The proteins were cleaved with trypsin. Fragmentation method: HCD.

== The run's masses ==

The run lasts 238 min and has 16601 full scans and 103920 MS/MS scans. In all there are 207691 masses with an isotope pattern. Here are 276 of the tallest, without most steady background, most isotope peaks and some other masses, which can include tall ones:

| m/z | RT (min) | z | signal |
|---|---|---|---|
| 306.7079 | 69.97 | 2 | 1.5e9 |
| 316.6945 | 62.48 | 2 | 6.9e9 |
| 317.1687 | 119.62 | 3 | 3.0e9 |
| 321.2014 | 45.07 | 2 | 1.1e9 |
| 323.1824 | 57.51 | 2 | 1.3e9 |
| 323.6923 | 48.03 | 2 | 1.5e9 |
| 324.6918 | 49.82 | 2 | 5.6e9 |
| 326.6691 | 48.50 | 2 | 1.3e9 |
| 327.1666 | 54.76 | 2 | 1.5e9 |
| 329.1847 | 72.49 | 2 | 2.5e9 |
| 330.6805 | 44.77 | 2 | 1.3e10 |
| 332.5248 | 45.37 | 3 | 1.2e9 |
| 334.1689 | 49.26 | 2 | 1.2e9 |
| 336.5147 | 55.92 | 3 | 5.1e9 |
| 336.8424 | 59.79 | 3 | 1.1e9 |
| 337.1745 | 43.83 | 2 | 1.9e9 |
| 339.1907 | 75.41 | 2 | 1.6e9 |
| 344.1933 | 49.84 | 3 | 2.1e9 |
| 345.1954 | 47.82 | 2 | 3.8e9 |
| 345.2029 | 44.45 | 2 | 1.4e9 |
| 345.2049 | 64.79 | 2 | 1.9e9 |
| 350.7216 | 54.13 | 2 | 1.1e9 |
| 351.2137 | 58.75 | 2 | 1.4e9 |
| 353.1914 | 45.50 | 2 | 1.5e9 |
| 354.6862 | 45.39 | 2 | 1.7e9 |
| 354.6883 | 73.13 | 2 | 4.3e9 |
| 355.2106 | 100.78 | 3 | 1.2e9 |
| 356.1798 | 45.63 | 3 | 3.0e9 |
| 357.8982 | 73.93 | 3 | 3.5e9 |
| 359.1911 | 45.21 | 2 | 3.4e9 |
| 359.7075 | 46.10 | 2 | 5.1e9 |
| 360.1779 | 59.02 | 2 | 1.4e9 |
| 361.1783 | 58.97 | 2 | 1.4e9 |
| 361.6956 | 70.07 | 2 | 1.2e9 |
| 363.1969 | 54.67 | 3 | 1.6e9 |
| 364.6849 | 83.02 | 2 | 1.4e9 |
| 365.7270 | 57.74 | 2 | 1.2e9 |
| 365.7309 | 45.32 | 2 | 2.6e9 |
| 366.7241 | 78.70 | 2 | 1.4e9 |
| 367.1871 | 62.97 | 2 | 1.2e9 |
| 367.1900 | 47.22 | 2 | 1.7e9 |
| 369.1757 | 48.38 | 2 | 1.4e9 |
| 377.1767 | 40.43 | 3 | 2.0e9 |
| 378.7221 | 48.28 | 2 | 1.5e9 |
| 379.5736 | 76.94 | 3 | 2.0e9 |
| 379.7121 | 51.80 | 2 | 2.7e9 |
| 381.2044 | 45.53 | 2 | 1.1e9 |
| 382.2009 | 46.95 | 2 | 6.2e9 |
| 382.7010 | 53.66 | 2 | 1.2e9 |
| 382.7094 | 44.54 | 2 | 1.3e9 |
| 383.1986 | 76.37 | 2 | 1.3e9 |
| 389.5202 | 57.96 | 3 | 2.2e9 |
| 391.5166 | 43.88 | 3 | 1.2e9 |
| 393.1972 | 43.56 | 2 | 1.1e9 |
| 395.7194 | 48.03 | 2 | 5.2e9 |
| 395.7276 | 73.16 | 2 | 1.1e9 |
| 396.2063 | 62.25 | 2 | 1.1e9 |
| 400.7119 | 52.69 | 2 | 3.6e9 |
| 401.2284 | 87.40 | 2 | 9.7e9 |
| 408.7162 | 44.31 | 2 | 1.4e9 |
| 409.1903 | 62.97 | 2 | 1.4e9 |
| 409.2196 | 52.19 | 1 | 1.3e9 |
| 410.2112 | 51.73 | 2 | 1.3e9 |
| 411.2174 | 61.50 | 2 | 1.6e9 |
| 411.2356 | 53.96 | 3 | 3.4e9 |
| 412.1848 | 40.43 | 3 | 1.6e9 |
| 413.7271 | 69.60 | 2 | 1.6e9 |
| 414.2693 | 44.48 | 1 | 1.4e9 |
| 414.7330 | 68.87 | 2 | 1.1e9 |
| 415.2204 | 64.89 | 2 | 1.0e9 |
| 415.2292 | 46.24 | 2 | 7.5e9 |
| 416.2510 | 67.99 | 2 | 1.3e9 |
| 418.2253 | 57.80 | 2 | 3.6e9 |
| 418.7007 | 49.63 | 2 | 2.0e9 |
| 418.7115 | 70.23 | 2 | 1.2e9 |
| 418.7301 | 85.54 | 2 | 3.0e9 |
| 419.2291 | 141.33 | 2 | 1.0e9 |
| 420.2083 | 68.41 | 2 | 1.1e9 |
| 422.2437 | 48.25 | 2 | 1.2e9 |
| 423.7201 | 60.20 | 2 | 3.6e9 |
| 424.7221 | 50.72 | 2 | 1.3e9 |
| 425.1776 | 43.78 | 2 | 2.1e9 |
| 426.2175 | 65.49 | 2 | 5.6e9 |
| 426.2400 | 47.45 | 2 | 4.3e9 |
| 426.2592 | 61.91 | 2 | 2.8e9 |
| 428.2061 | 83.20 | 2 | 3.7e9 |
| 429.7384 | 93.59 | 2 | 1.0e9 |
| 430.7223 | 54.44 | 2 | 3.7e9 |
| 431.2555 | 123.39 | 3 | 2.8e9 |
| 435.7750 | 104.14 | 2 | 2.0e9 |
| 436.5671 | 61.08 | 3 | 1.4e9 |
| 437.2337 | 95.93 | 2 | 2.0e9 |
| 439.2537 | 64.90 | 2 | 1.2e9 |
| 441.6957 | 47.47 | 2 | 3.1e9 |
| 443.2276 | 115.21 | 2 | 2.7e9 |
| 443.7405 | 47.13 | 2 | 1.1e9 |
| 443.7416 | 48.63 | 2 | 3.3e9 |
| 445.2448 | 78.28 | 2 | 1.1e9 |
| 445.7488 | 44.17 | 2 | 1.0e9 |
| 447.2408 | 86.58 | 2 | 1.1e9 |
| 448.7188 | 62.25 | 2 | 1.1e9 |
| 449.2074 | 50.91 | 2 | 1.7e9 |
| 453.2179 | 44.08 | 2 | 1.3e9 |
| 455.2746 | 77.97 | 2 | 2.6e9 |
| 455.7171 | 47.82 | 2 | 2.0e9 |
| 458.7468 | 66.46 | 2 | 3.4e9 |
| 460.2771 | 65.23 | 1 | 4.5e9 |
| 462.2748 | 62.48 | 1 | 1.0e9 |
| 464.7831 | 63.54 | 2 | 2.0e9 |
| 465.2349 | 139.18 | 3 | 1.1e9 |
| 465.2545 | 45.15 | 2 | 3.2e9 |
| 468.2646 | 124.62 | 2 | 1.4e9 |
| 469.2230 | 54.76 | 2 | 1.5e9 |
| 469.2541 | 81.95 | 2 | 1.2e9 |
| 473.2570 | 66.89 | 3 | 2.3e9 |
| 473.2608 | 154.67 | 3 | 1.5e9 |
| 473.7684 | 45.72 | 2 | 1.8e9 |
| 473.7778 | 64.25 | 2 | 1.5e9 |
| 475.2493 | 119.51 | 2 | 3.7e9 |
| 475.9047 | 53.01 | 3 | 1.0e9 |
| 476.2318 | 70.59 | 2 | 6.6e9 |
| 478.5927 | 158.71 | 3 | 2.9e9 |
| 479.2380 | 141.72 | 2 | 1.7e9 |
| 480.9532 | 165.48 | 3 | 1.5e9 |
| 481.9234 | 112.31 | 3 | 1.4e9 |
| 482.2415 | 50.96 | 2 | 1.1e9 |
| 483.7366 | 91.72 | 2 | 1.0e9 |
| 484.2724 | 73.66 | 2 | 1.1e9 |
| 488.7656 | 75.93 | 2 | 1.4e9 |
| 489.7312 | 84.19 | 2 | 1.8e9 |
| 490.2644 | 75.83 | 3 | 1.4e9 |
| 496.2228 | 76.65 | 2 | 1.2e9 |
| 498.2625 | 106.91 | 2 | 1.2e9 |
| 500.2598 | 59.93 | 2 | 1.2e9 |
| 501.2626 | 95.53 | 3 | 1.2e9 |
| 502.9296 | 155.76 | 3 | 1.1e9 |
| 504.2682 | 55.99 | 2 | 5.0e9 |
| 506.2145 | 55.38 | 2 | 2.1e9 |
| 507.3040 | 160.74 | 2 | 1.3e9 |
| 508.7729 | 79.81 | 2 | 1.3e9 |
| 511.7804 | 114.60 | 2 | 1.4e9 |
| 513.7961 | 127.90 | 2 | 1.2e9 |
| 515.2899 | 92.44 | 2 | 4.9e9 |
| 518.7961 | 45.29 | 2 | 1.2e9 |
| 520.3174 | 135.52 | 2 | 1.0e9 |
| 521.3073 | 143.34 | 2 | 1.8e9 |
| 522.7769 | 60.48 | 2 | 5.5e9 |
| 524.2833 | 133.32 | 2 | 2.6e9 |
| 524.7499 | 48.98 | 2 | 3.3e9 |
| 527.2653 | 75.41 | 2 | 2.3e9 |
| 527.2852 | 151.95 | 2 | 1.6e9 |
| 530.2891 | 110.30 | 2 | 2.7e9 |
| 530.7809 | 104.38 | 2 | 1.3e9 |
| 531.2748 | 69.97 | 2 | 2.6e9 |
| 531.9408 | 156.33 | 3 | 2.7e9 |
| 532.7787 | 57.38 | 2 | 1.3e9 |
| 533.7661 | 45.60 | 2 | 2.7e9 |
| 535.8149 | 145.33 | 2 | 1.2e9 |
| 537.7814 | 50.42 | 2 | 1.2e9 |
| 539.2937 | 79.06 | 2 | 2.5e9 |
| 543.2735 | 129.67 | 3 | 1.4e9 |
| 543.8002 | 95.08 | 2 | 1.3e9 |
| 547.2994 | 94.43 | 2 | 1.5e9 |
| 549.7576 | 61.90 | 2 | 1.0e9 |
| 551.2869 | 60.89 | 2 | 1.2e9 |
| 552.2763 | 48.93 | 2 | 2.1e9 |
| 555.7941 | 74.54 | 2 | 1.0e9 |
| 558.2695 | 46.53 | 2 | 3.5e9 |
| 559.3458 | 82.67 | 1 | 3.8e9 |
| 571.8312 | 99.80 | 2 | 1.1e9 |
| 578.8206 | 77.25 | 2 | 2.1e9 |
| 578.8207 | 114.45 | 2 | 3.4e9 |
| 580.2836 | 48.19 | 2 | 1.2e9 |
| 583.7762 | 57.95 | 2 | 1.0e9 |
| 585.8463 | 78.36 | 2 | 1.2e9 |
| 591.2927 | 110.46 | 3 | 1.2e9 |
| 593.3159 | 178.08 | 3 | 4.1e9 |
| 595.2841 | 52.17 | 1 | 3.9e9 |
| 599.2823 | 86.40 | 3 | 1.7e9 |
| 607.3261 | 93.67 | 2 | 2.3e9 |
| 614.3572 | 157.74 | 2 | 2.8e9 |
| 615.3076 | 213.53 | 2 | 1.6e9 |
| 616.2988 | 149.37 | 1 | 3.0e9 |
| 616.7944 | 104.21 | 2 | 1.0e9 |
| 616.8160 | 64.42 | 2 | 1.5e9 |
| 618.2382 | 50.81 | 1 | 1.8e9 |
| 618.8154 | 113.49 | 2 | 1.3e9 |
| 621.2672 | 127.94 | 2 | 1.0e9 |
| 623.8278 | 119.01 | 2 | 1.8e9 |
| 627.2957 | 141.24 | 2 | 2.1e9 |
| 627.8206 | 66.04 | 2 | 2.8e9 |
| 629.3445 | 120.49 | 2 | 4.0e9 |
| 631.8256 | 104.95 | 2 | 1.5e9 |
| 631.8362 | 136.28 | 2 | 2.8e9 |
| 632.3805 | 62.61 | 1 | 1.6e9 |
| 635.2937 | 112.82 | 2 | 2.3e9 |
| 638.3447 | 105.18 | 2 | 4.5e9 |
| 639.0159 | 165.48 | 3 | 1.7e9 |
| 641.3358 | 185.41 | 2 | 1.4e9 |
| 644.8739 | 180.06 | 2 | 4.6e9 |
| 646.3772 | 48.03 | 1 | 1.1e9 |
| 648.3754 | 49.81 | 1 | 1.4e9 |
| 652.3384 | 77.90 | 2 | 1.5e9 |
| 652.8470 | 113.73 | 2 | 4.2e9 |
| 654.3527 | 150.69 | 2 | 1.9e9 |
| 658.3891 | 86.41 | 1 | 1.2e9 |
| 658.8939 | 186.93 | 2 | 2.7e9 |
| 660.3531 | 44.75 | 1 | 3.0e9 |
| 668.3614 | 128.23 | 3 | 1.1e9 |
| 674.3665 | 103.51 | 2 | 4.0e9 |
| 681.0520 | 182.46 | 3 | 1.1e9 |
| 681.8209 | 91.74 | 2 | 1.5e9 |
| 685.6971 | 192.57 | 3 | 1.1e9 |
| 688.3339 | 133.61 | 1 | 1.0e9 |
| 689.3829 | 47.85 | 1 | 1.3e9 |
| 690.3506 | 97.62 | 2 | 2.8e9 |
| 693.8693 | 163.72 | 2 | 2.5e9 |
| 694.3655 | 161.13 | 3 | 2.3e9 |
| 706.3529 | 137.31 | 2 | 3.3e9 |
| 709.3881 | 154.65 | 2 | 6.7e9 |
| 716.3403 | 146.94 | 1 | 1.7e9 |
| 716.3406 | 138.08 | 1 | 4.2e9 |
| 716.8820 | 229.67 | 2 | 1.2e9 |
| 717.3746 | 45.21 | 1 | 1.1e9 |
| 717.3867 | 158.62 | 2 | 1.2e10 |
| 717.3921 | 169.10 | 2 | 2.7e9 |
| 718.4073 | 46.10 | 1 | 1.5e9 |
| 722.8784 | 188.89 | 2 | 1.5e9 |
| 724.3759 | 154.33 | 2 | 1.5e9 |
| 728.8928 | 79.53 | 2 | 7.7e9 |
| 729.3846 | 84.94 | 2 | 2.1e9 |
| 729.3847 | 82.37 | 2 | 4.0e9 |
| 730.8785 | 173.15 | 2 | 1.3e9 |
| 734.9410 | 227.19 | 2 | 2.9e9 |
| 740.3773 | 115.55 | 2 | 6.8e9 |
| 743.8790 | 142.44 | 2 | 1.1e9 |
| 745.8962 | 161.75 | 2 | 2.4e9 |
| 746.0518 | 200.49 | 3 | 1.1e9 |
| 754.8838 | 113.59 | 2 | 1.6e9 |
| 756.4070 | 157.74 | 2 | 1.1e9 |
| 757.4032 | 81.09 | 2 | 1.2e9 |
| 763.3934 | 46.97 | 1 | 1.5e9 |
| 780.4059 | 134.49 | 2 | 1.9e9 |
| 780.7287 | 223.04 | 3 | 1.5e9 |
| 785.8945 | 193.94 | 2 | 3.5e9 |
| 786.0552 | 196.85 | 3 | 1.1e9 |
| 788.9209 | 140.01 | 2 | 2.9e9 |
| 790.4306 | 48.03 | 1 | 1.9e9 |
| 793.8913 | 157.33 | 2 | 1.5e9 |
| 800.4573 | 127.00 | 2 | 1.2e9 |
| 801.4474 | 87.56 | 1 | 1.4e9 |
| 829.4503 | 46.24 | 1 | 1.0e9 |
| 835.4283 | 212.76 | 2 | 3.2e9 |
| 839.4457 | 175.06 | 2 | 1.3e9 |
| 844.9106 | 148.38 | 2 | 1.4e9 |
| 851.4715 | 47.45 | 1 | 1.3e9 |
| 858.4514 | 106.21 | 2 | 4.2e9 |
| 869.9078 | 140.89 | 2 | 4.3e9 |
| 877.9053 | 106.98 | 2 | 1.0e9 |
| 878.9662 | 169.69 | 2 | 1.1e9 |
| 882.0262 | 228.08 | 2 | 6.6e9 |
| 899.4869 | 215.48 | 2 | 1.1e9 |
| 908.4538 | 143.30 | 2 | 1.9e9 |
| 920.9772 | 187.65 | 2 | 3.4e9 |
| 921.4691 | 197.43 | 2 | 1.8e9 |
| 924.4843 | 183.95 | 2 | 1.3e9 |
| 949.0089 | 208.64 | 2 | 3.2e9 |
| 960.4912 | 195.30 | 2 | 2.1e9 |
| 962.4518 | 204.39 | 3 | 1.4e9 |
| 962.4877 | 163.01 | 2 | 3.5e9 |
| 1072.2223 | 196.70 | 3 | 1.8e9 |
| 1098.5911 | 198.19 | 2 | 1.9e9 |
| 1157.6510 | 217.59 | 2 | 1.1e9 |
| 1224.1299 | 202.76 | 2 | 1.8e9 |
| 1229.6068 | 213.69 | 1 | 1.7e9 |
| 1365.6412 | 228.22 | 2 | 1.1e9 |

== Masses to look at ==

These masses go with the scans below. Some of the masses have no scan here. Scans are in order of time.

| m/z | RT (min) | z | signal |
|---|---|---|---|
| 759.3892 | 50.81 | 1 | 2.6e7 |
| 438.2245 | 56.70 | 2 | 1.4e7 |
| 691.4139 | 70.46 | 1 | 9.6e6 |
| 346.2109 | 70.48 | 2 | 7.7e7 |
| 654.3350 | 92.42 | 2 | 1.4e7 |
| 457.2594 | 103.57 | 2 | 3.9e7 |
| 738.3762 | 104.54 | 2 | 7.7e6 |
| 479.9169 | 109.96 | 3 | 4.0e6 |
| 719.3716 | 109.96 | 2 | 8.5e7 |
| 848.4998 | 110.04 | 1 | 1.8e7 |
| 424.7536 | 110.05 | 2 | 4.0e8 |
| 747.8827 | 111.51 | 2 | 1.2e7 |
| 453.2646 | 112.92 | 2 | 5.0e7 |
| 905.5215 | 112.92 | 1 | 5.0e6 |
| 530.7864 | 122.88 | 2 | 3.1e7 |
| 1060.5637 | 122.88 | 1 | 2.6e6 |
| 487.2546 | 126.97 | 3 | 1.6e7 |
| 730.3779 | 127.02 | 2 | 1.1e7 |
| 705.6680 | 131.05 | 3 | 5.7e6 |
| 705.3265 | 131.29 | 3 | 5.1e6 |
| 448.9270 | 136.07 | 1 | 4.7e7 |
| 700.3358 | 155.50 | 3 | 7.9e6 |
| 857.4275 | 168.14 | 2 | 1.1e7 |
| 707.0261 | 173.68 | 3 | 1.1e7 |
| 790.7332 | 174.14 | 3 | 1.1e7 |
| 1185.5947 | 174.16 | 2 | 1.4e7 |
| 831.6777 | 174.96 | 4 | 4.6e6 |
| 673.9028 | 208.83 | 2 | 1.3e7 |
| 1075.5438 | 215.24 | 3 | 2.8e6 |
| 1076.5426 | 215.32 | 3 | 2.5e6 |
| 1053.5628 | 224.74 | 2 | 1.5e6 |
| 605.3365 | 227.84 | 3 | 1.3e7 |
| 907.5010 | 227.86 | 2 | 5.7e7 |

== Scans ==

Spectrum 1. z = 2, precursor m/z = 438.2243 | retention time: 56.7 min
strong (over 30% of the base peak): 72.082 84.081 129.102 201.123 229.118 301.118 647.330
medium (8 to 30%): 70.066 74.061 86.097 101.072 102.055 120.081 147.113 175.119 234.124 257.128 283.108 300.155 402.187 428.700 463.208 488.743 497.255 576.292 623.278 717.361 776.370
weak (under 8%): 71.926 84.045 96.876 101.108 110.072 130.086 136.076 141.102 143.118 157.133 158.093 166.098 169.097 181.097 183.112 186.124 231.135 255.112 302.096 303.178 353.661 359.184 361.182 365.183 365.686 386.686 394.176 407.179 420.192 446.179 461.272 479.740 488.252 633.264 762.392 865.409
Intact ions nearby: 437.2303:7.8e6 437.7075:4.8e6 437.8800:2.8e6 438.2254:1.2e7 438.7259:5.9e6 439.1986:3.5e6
Hits: {"VEALC(cam)QR": "very high, 99%"}
Peak assignments:
mz,ion
175.119,y1
303.178,y2
463.208,y3
576.292,y4
647.330,y5
776.370,y6
229.118,b2
300.155,b3
158.093,y1-NH3
446.179,y3-NH3
201.123,a2
72.082,imm(V)
84.045,imm(E-H2O)
86.097,imm(L/I)
101.072,imm(Q)
102.055,imm(E)

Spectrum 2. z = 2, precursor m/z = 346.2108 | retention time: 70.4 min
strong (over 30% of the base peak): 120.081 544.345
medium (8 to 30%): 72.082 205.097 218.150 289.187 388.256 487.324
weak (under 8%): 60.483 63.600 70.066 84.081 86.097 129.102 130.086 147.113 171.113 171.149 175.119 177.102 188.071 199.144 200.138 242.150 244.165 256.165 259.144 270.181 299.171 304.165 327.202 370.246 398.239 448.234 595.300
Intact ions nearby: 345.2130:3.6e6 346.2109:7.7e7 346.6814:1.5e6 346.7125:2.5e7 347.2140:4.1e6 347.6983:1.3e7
Hits: {"FGVVAAK": "very high, 99%"}
Peak assignments:
mz,ion
147.113,y1
218.150,y2
289.187,y3
388.256,y4
487.324,y5
244.165,y5^2+
544.345,y6
205.097,b2
304.165,b3
129.102,y1-H2O
130.086,y1-NH3
200.138,y2-H2O
370.246,y4-H2O
177.102,a2
171.113,internal VA
171.149,internal VV-CO
199.144,internal VV
242.150,internal VAA
256.165,internal GVV
270.181,internal VVA
327.202,internal GVVA
72.082,imm(V)
84.081,imm(K-NH3)
120.081,imm(F)

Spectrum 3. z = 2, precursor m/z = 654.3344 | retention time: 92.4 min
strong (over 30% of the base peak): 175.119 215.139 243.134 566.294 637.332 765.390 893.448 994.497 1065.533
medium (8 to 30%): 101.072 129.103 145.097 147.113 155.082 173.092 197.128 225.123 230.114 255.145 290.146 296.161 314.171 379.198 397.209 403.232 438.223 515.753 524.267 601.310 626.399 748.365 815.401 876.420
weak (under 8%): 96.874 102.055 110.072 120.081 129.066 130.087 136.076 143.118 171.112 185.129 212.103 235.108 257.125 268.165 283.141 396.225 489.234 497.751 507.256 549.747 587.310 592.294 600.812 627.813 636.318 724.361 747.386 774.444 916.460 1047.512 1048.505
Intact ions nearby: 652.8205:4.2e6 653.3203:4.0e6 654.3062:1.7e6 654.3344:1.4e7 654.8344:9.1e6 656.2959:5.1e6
Hits: {"EIATQQAYIDR": "very high, 99%"}
Peak assignments:
mz,ion
175.119,y1
290.146,y2
403.232,y3
566.294,y4
637.332,y5
765.390,y6
893.448,y7
994.497,y8
497.751,y8^2+
1065.533,y9
243.134,b2
314.171,b3
747.386,y6-H2O
748.365,y6-NH3
876.420,y7-NH3
438.223,y7-H2O^2+
489.234,y8-NH3^2+
1048.505,y9-NH3
524.267,y9-H2O^2+
225.123,b2-H2O
296.161,b3-H2O
397.209,b4-H2O
724.361,b7-H2O
102.055,a1
215.139,a2
145.097,internal AT-CO
155.082,internal AT-H2O
173.092,internal AT
185.129,internal IA
212.103,internal TQ-H2O
230.114,internal TQ
235.108,internal AY
257.125,internal QQ
101.072,imm(Q)
136.076,imm(Y)

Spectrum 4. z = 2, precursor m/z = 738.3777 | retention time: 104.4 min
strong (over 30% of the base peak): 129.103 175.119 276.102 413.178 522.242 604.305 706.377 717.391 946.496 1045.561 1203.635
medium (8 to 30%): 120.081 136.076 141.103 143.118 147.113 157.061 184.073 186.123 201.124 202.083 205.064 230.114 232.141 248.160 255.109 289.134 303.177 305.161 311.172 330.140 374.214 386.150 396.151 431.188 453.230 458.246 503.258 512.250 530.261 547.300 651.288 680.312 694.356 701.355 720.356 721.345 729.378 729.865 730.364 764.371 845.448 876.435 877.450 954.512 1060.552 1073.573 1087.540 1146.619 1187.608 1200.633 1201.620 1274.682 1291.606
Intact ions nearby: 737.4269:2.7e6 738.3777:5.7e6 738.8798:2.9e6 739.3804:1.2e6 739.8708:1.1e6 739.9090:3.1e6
Hits: {"KC(cam)NPVLLEPM(ox)MK": "low, 55%", "KC(cam)NPVLLEPMM(ox)K": "low, 45%"}
The site of the modification is ambiguous.
Peak assignments (first sequence):
mz,ion
147.113,y1
522.242,y4
651.288,y5
764.371,y6
877.450,y7
1073.573,y9
1187.608,y10
289.134,b2
954.512,b8
129.103,y1-H2O
458.246,y4-CH4SO
386.150,b3-NH3
706.377,p-CH4SO^2+
729.378,p-H2O^2+
729.865,p-NH3^2+
730.364,p-NH3^2+ isotope

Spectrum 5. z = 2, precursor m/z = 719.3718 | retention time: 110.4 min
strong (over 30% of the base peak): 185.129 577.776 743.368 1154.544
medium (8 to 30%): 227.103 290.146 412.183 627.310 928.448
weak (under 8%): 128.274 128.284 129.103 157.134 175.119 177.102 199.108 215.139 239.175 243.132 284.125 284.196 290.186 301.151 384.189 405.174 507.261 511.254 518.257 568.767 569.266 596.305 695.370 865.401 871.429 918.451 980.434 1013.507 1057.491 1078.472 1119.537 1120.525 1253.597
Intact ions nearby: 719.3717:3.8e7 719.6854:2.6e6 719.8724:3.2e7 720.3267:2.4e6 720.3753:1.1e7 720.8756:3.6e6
Hits: {"LAVPEGQPQIDDR": "very high, 99%"}
Peak assignments:
mz,ion
175.119,y1
290.146,y2
405.174,y3
518.257,y4
743.368,y6
871.429,y7
928.448,y8
1057.491,y9
1154.544,y10
577.776,y10^2+
627.310,y11^2+
185.129,b2
284.196,b3
695.370,b7
568.767,y10-H2O^2+
569.266,y10-NH3^2+
157.134,a2
199.108,internal PE-CO
227.103,internal PE
284.125,internal PEG
412.183,internal PEGQ

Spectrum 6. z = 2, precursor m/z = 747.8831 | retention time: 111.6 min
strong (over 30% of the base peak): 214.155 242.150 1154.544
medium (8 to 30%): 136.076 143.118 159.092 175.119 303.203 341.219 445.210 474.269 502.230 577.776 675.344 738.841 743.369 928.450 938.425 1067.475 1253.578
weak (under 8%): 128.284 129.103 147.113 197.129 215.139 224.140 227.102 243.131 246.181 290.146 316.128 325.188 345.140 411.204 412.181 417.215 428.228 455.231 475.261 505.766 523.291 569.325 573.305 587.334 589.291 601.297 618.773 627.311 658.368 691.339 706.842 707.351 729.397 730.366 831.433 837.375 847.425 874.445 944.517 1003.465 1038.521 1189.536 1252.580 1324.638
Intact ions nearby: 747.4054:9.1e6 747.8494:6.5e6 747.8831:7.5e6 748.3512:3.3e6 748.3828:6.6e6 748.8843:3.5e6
Against scan 5, the neutral mass is about 57.02 Da heavier. Recurring here: scan 5's y1, y2, y6, y8, y10, y10^2+ and y11^2+. Moved by the same mass: scan 5's b2 to 242.150, b3 to 341.219.
Hits: {"(cam)-LAVPEGQPQIDDR": "moderate, 70%"}
Peak assignments:
mz,ion
175.119,y1
290.146,y2
743.369,y6
928.450,y8
1154.544,y10
577.776,y10^2+
627.311,y11^2+
242.150,b2
341.219,b3
224.140,b2-H2O
831.433,b8-H2O
143.118,a1
214.155,a2
197.129,internal VP
227.102,internal PE
412.181,internal PEGQ

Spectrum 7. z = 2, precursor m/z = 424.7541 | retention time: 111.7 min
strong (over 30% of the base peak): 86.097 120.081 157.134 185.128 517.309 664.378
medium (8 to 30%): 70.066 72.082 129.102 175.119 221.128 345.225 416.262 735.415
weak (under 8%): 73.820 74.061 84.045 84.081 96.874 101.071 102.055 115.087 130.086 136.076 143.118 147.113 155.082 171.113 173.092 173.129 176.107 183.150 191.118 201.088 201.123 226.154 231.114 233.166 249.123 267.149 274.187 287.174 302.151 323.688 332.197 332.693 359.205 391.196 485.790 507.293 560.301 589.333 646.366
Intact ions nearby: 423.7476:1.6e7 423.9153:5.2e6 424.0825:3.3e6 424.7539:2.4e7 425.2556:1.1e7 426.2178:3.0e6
Hits: {"LAFTAAVR": "very high, 99%"}
Peak assignments:
mz,ion
175.119,y1
274.187,y2
345.225,y3
416.262,y4
517.309,y5
664.378,y6
332.693,y6^2+
735.415,y7
185.128,b2
332.197,b3
646.366,y6-H2O
323.688,y6-H2O^2+
359.205,y7-H2O^2+
157.134,a2
143.118,internal AV-CO
155.082,internal TA-H2O
171.113,internal AV
173.092,internal TA
221.128,internal FT-CO
231.114,internal FT-H2O
249.123,internal FT
391.196,internal AFTA
72.082,imm(V)
74.061,imm(T)
86.097,imm(L/I)
120.081,imm(F)

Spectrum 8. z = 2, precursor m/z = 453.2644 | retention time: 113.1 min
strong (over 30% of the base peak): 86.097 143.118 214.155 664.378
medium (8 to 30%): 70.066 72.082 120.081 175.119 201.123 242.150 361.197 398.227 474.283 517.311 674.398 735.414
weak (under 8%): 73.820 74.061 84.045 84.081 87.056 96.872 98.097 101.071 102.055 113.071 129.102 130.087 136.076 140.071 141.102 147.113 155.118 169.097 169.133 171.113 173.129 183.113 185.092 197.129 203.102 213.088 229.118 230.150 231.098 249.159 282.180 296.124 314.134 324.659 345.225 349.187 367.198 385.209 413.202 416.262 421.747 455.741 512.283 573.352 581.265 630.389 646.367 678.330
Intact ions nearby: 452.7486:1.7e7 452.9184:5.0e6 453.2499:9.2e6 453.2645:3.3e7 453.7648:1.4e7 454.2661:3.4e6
Relative to scan 7, the neutral mass is about 57.02 Da heavier. Recurring here: that scan's y1, y3, y4, y5, y6 and y7. Moved by the same mass: scan 7's b2 to 242.150.
Hits: {"(cam)-LAFTAAVR": "high, 85%"}
Peak assignments:
mz,ion
175.119,y1
345.225,y3
416.262,y4
517.311,y5
664.378,y6
735.414,y7
171.113,b1
242.150,b2
646.367,y6-H2O
143.118,a1
214.155,a2
72.082,imm(V)
74.061,imm(T)
86.097,imm(L/I)
120.081,imm(F)

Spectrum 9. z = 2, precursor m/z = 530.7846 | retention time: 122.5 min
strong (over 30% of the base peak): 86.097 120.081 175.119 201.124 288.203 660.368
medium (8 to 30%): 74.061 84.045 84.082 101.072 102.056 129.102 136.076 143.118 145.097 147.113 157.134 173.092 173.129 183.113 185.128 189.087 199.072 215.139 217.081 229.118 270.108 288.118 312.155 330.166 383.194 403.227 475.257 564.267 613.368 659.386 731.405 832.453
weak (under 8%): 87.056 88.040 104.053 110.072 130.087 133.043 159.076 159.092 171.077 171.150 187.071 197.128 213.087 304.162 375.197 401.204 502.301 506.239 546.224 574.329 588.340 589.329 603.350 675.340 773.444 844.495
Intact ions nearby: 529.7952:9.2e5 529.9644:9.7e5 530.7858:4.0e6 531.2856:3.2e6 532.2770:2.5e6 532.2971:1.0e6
Hits: {"DLTAGTVDLR": "very high, 99%"}
Peak assignments:
mz,ion
175.119,y1
288.203,y2
403.227,y3
502.301,y4
603.350,y5
660.368,y6
731.405,y7
832.453,y8
229.118,b2
330.166,b3
401.204,b4
312.155,b3-H2O
383.194,b4-H2O
88.040,a1
201.124,a2
145.097,internal TA-CO
159.076,internal GT
173.092,internal TA
197.128,internal LT-H2O
215.139,internal LT
74.061,imm(T)
86.097,imm(L/I)

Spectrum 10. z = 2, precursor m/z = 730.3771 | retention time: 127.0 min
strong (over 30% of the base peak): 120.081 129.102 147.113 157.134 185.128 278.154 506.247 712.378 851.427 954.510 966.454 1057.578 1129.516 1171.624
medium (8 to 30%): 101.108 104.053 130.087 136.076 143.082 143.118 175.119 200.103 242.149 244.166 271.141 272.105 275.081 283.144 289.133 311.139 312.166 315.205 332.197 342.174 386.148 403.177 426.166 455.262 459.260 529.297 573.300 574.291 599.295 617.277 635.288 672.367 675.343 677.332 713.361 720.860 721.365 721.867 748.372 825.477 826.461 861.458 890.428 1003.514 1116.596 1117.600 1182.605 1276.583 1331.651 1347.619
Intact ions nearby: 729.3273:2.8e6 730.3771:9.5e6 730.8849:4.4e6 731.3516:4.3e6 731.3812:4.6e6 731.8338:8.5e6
Hits: {"KC(cam)NPVLLEPMMK": "very high, 99%"}
Peak assignments:
mz,ion
147.113,y1
278.154,y2
506.247,y4
635.288,y5
748.372,y6
861.458,y7
1057.578,y9
529.297,y9^2+
1171.624,y10
1331.651,y11
289.133,b2
403.177,b3
599.295,b5
712.378,b6
954.510,b8
1182.605,b10
129.102,y1-H2O
130.087,y1-NH3
617.277,y5-H2O
272.105,b2-NH3
386.148,b3-NH3
101.108,a1
721.867,p-NH3^2+
275.081,internal C(cam)N
104.053,imm(M)

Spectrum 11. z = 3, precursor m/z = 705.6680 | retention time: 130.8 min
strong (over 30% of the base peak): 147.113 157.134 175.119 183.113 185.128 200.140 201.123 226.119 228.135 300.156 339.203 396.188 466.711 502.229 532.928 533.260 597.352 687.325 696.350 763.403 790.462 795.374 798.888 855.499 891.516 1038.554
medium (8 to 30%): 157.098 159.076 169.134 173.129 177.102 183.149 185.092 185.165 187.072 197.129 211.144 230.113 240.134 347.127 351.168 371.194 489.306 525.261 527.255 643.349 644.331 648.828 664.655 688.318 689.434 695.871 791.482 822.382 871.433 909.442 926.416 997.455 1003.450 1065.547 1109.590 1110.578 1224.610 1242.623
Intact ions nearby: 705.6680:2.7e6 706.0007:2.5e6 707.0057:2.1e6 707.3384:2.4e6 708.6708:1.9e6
Hits: {"RM(ox)DEAIEAALAMPEHEQR as its M+2 isotope": "moderate, 65%"}
Peak assignments:
mz,ion
175.119,y1
795.374,y6
926.416,y7
997.455,y8
466.711,b8^2+
1003.450,b9
502.229,b9^2+

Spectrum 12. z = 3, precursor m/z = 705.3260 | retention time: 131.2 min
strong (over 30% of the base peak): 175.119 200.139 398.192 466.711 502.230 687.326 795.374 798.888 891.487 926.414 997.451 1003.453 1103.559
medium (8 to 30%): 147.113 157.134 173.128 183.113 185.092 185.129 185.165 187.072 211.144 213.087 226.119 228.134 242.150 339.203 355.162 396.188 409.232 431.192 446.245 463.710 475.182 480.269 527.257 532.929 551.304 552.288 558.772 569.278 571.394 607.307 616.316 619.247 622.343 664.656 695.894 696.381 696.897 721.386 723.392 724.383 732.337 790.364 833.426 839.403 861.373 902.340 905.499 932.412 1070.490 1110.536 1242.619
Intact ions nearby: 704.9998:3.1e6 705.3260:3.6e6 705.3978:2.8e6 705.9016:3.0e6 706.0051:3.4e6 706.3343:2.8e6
Hits: {"RM(ox)DEAIEAALAMPEHEQR as its M+1 isotope": "high, 90%"}
Peak assignments:
mz,ion
175.119,y1
569.278,y4
795.374,y6
398.192,y6^2+
926.414,y7
463.710,y7^2+
997.451,y8
1110.536,y9
619.247,b5
732.337,b6
861.373,b7
431.192,b7^2+
932.412,b8
466.711,b8^2+
1003.453,b9
502.230,b9^2+
558.772,b10^2+
839.403,y15-NH3^2+

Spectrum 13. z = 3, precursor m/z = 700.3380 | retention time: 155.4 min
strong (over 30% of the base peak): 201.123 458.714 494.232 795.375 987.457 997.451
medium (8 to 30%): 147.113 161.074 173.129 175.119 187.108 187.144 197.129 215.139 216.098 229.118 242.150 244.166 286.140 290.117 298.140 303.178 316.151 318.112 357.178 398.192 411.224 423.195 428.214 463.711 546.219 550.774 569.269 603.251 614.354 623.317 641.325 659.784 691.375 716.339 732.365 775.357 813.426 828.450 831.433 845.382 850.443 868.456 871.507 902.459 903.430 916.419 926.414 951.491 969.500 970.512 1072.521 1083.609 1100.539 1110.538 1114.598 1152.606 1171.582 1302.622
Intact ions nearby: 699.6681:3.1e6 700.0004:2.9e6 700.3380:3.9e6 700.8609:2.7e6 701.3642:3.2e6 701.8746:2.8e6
Hits: {"RMDEAIEAALAMPEHEQR as its M+2 isotope": "very high, 99%"}
Peak assignments:
mz,ion
175.119,y1
303.178,y2
795.375,y6
398.192,y6^2+
926.414,y7
463.711,y7^2+
997.451,y8
1110.538,y9
603.251,b5
716.339,b6
845.382,b7
423.195,b7^2+
916.419,b8
458.714,b8^2+
987.457,b9
494.232,b9^2+
1100.539,b10
550.774,b10^2+
1171.582,b11
1302.622,b12

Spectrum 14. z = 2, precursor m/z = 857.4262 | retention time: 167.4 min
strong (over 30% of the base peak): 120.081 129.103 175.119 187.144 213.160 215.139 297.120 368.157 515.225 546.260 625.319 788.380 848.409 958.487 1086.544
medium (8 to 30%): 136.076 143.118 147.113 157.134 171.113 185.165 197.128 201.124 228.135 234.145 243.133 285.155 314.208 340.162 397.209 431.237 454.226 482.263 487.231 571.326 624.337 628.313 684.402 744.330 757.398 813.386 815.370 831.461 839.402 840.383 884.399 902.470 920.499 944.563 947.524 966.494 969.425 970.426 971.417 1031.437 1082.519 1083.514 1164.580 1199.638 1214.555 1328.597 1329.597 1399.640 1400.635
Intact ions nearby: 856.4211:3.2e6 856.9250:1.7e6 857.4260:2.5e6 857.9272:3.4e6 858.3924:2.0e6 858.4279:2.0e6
Hits: {"(pyro)-QNAAFLQGIYGHAGQR": "very high, 99%"}
Peak assignments:
mz,ion
175.119,y1
431.237,y4
625.319,y6
788.380,y7
958.487,y9
1086.544,y10
1199.638,y11
297.120,b3
368.157,b4
515.225,b5
628.313,b6
813.386,b8
340.162,a4
487.231,a5
120.081,imm(F)
136.076,imm(Y)

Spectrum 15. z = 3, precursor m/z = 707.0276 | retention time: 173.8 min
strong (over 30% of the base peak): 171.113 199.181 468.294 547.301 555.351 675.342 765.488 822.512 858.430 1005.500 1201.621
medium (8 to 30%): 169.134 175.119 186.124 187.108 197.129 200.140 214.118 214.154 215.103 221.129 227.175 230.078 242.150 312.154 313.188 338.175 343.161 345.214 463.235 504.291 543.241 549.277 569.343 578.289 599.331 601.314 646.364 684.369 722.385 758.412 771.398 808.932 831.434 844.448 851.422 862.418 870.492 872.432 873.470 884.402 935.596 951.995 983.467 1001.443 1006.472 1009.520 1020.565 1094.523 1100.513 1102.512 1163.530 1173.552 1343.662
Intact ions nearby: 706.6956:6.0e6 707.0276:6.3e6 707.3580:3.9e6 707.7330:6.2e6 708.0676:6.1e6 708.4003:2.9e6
Hits: {"VDSGAATSSLHAFNIVPFQR as its M+2 isotope": "high, 90%"}
Peak assignments:
mz,ion
175.119,y1
547.301,y4
646.364,y5
1020.565,y8
758.412,y13^2+
808.932,y14^2+
844.448,y15^2+
951.995,y18^2+
1009.520,y19^2+
215.103,b2
187.108,a2

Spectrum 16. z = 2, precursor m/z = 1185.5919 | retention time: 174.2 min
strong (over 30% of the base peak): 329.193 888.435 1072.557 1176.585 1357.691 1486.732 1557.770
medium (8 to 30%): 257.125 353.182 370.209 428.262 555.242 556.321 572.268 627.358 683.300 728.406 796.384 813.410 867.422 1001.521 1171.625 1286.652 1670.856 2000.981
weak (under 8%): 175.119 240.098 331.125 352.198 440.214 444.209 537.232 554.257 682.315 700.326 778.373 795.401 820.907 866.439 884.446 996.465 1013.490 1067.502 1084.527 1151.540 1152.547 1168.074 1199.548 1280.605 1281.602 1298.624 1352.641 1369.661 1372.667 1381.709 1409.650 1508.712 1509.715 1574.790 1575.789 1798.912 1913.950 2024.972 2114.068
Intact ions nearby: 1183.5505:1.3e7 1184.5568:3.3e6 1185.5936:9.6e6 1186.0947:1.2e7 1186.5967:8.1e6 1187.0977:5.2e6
Hits: {"QQLSDQLAEADVAIC(cam)TAQVPGR": "very high, 99%"}
Peak assignments:
mz,ion
175.119,y1
329.193,y3
428.262,y4
556.321,y5
627.358,y6
728.406,y7
888.435,y8
1001.521,y9
1072.557,y10
1171.625,y11
1286.652,y12
1357.691,y13
1486.732,y14
1557.770,y15
1670.856,y16
1798.912,y17
1913.950,y18
2000.981,y19
2114.068,y20
257.125,b2
370.209,b3
572.268,b5
700.326,b6
813.410,b7
884.446,b8
1013.490,b9
1084.527,b10
1199.548,b11
1298.624,b12
1369.661,b13
240.098,b2-NH3
352.198,b3-H2O
353.182,b3-NH3
440.214,b4-NH3
554.257,b5-H2O
555.242,b5-NH3
682.315,b6-H2O
683.300,b6-NH3
795.401,b7-H2O
796.384,b7-NH3
866.439,b8-H2O
867.422,b8-NH3
996.465,b9-NH3
1067.502,b10-NH3
1280.605,b12-H2O
1281.602,b12-NH3
1352.641,b13-NH3
2024.972,b19-NH3
1176.585,p-H2O^2+
331.125,internal SDQ
444.209,internal QLSD

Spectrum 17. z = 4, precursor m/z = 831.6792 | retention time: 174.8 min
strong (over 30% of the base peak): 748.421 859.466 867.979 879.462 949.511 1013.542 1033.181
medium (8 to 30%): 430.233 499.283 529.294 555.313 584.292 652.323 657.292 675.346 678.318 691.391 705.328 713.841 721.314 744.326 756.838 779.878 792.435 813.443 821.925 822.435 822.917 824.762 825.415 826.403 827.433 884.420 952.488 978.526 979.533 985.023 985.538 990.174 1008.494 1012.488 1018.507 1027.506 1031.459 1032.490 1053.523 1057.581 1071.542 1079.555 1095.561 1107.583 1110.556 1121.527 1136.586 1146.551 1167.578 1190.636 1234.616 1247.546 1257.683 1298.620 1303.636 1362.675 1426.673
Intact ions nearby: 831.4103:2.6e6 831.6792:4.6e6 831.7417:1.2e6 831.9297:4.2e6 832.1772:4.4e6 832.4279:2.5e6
Hits: {"LLEGDRGPNTGGMGAYAPAPLLDAEGLEQVRR": "high, 90%"}
Peak assignments:
mz,ion
1057.581,y9
529.294,y9^2+
748.421,y13^2+
499.283,y13^3+
555.313,y15^3+
867.979,y16^2+
949.511,y17^2+
985.023,y18^2+
1013.542,y19^2+
1107.583,y21^2+
990.174,y29^3+
1033.181,y30^3+
952.488,b9
1053.523,b10
1110.556,b11
1167.578,b12
584.292,b12^2+
1298.620,b13
678.318,b14^2+
1426.673,b15
713.841,b15^2+
859.466,y16-NH3^2+
1234.616,y24-H2O^2+
705.328,b15-NH3^2+
827.433,p-NH3^4+

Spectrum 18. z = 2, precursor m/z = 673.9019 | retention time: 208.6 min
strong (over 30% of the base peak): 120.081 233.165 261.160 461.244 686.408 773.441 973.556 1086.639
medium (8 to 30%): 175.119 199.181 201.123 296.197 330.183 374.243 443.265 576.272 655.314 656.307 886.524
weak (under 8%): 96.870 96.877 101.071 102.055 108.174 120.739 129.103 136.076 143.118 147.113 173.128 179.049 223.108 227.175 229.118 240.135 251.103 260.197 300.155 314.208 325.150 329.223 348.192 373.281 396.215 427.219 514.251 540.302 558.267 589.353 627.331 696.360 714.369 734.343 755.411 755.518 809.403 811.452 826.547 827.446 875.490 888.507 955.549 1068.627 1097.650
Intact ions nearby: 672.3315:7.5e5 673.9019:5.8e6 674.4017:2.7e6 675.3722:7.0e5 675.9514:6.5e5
Hits: {"FLLSLSPSEILK": "very high, 99%"}
Peak assignments:
mz,ion
147.113,y1
260.197,y2
373.281,y3
589.353,y5
686.408,y6
773.441,y7
886.524,y8
973.556,y9
1086.639,y10
261.160,b2
374.243,b3
129.103,y1-H2O
955.549,y9-H2O
1068.627,y10-H2O
443.265,b4-H2O
233.165,a2
173.128,internal LS-CO
199.181,internal LL-CO
201.123,internal LS
227.175,internal LL
296.197,internal LLS-H2O
314.208,internal LLS
427.219,internal PSEI
540.302,internal PSEIL
102.055,imm(E)
120.081,imm(F)

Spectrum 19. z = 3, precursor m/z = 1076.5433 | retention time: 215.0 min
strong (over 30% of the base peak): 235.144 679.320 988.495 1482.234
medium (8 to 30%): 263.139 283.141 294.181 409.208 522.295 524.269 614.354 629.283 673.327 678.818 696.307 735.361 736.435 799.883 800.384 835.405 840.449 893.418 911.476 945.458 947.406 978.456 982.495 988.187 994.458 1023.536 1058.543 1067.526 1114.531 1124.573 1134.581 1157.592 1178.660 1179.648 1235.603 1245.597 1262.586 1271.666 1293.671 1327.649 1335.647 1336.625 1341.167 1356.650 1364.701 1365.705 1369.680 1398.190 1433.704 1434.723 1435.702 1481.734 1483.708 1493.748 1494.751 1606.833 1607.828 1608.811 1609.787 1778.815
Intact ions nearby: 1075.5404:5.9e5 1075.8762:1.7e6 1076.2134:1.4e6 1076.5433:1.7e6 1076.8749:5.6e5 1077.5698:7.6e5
Hits: {"YVPAGGPSGGDGGHGGPVVLEADSNLQTLLDFK as its M+3 isotope": "high, 85%"}
Peak assignments:
mz,ion
294.181,y2
409.208,y3
522.295,y4
1293.671,y11
1364.701,y12
1493.748,y13
1606.833,y14
1481.734,y31^2+
263.139,b2
235.144,a2
1365.705,y12 isotope
1482.234,y31^2+ isotope
1494.751,y13 isotope
1607.828,y14 isotope

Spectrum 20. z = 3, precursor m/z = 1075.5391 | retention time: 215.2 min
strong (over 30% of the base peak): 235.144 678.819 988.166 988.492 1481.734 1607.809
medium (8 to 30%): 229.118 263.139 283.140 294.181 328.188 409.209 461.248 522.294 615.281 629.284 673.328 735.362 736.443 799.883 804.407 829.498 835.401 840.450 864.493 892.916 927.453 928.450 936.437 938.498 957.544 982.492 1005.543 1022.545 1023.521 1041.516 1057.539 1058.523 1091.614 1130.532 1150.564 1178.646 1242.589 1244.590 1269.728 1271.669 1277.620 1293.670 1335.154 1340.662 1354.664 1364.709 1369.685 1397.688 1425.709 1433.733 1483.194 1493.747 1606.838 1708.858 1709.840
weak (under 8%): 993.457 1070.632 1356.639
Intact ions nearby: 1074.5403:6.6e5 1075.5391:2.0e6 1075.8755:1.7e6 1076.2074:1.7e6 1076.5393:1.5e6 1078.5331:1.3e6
Hits: {"YVPAGGPSGGDGGHGGPVVLEADSNLQTLLDFK": "high, 90%"}
Peak assignments:
mz,ion
294.181,y2
409.209,y3
522.294,y4
1091.614,y9
1178.646,y10
1293.670,y11
1364.709,y12
1493.747,y13
1606.838,y14
1340.662,y27^2+
1397.688,y29^2+
1481.734,y31^2+
263.139,b2
235.144,a2
283.140,internal PAGG

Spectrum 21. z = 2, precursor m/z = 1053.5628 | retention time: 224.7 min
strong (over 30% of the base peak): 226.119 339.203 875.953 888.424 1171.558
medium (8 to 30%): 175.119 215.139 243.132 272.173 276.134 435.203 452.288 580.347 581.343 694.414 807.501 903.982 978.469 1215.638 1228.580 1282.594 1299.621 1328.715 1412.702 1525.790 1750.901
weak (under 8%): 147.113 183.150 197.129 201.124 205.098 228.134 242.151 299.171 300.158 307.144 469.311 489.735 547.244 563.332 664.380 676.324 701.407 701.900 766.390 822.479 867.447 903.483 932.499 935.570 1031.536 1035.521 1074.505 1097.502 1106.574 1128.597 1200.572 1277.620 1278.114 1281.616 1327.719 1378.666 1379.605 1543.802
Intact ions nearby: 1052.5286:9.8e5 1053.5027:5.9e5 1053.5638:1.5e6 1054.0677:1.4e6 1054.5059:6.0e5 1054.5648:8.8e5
Hits: {"ELLPQLLQPWPDLQGAC(cam)K": "very high, 99%"}
Peak assignments:
mz,ion
147.113,y1
307.144,y2
435.203,y4
888.424,y8
1074.505,y9
1171.558,y10
1299.621,y11
1412.702,y12
1525.790,y13
1750.901,y15
875.953,y15^2+
932.499,y16^2+
243.132,b2
694.414,b6
807.501,b7
1281.616,y11-H2O
1282.594,y11-NH3
867.447,y15-NH3^2+
215.139,a2
226.119,internal PQ
242.151,internal QL
299.171,internal LQG
339.203,internal LPQ
452.288,internal LLPQ
580.347,internal PQLLQ

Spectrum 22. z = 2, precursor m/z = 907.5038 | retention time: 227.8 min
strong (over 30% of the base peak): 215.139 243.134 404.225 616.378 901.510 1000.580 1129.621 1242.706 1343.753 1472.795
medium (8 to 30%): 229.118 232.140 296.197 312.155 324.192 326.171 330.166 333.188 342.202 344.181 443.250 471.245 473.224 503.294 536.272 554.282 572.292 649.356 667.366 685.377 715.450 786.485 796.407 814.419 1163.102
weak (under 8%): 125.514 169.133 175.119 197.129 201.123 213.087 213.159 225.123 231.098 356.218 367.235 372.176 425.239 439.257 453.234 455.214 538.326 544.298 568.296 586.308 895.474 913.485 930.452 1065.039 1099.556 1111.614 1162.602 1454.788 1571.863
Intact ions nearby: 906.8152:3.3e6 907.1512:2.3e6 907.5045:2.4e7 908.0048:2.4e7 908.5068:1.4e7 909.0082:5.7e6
Hits: {"ELVETLEVDAVLVATGR": "very high, 99%"}
Peak assignments:
mz,ion
175.119,y1
232.140,y2
333.188,y3
404.225,y4
503.294,y5
616.378,y6
715.450,y7
786.485,y8
901.510,y9
1000.580,y10
1129.621,y11
1242.706,y12
1343.753,y13
1472.795,y14
1571.863,y15
243.134,b2
342.202,b3
471.245,b4
572.292,b5
685.377,b6
814.419,b7
913.485,b8
1099.556,b10
1111.614,y11-H2O
1454.788,y14-H2O
225.123,b2-H2O
324.192,b3-H2O
453.234,b4-H2O
554.282,b5-H2O
667.366,b6-H2O
796.407,b7-H2O
895.474,b8-H2O
215.139,a2
443.250,a4
544.298,a5
201.123,internal VE-CO
213.087,internal ET-H2O
213.159,internal LV
229.118,internal VE
231.098,internal ET
312.155,internal VET-H2O
326.171,internal ETL-H2O
330.166,internal VET
344.181,internal ETL
473.224,internal ETLE

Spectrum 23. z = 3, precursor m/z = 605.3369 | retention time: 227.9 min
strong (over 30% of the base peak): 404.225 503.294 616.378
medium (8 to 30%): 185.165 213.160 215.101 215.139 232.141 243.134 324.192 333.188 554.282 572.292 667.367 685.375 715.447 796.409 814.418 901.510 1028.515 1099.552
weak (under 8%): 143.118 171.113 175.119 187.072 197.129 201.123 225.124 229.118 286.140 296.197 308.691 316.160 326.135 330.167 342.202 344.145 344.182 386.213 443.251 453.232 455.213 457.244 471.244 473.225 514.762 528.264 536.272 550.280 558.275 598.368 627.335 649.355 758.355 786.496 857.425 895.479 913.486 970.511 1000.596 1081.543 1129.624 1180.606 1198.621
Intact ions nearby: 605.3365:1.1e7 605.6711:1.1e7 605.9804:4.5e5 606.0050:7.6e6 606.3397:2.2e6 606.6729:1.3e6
The same neutral mass as scan 22, at another charge and at about the same time. Recurring here: scan 22's y2, y3, y4, y5, y6, y7, y9 and y11.
Hits: {"ELVETLEVDAVLVATGR": "very high, 99%"}
Peak assignments:
mz,ion
175.119,y1
232.141,y2
333.188,y3
404.225,y4
503.294,y5
616.378,y6
308.691,y6^2+
715.447,y7
901.510,y9
1129.624,y11
243.134,b2
342.202,b3
471.244,b4
572.292,b5
685.375,b6
814.418,b7
913.486,b8
1028.515,b9
1099.552,b10
1198.621,b11
316.160,y3-NH3
386.213,y4-H2O
598.368,y6-H2O
225.124,b2-H2O
324.192,b3-H2O
453.232,b4-H2O
554.282,b5-H2O
667.367,b6-H2O
796.409,b7-H2O
895.479,b8-H2O
1081.543,b10-H2O
1180.606,b11-H2O
215.139,a2
443.251,a4
143.118,internal AV-CO
171.113,internal AV
185.165,internal LV-CO
187.072,internal DA
201.123,internal VE-CO
213.160,internal LV
215.101,internal VD
229.118,internal VE
286.140,internal VDA
326.135,internal EVD-H2O
330.167,internal VET
344.145,internal EVD
344.182,internal ETL
473.225,internal ETLE

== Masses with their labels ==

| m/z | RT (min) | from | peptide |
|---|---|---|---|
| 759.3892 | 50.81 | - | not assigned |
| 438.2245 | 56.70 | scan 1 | VEALC(cam)QR |
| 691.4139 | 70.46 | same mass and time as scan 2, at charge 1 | FGVVAAK |
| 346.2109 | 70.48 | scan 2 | FGVVAAK |
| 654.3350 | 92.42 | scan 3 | EIATQQAYIDR |
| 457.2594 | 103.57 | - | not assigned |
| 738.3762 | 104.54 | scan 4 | KC(cam)NPVLLEPM(ox)MK (site uncertain) |
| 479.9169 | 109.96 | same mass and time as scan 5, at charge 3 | LAVPEGQPQIDDR |
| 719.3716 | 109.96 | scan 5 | LAVPEGQPQIDDR |
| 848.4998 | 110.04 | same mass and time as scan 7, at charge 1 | LAFTAAVR |
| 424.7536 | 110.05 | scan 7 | LAFTAAVR |
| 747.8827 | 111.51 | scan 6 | (cam)-LAVPEGQPQIDDR (uncertain) |
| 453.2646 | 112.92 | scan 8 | (cam)-LAFTAAVR |
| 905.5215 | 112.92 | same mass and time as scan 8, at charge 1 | (cam)-LAFTAAVR |
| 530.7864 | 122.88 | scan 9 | DLTAGTVDLR |
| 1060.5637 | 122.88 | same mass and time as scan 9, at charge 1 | DLTAGTVDLR |
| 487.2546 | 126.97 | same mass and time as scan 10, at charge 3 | KC(cam)NPVLLEPMMK |
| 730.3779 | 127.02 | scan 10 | KC(cam)NPVLLEPMMK |
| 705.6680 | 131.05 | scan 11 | RM(ox)DEAIEAALAMPEHEQR as its M+2 isotope (uncertain) |
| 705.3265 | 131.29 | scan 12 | RM(ox)DEAIEAALAMPEHEQR as its M+1 isotope |
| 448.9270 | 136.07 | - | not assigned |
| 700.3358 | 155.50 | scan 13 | RMDEAIEAALAMPEHEQR as its M+2 isotope |
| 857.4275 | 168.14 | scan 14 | (pyro)-QNAAFLQGIYGHAGQR |
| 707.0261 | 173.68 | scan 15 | VDSGAATSSLHAFNIVPFQR as its M+2 isotope |
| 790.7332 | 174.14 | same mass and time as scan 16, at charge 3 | QQLSDQLAEADVAIC(cam)TAQVPGR |
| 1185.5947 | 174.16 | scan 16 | QQLSDQLAEADVAIC(cam)TAQVPGR |
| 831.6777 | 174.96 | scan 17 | LLEGDRGPNTGGMGAYAPAPLLDAEGLEQVRR |
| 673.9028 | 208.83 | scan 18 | FLLSLSPSEILK |
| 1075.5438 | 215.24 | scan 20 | YVPAGGPSGGDGGHGGPVVLEADSNLQTLLDFK |
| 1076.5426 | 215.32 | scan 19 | YVPAGGPSGGDGGHGGPVVLEADSNLQTLLDFK as its M+3 isotope |
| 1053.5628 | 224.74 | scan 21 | ELLPQLLQPWPDLQGAC(cam)K |
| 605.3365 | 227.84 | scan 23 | ELVETLEVDAVLVATGR |
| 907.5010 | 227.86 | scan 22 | ELVETLEVDAVLVATGR |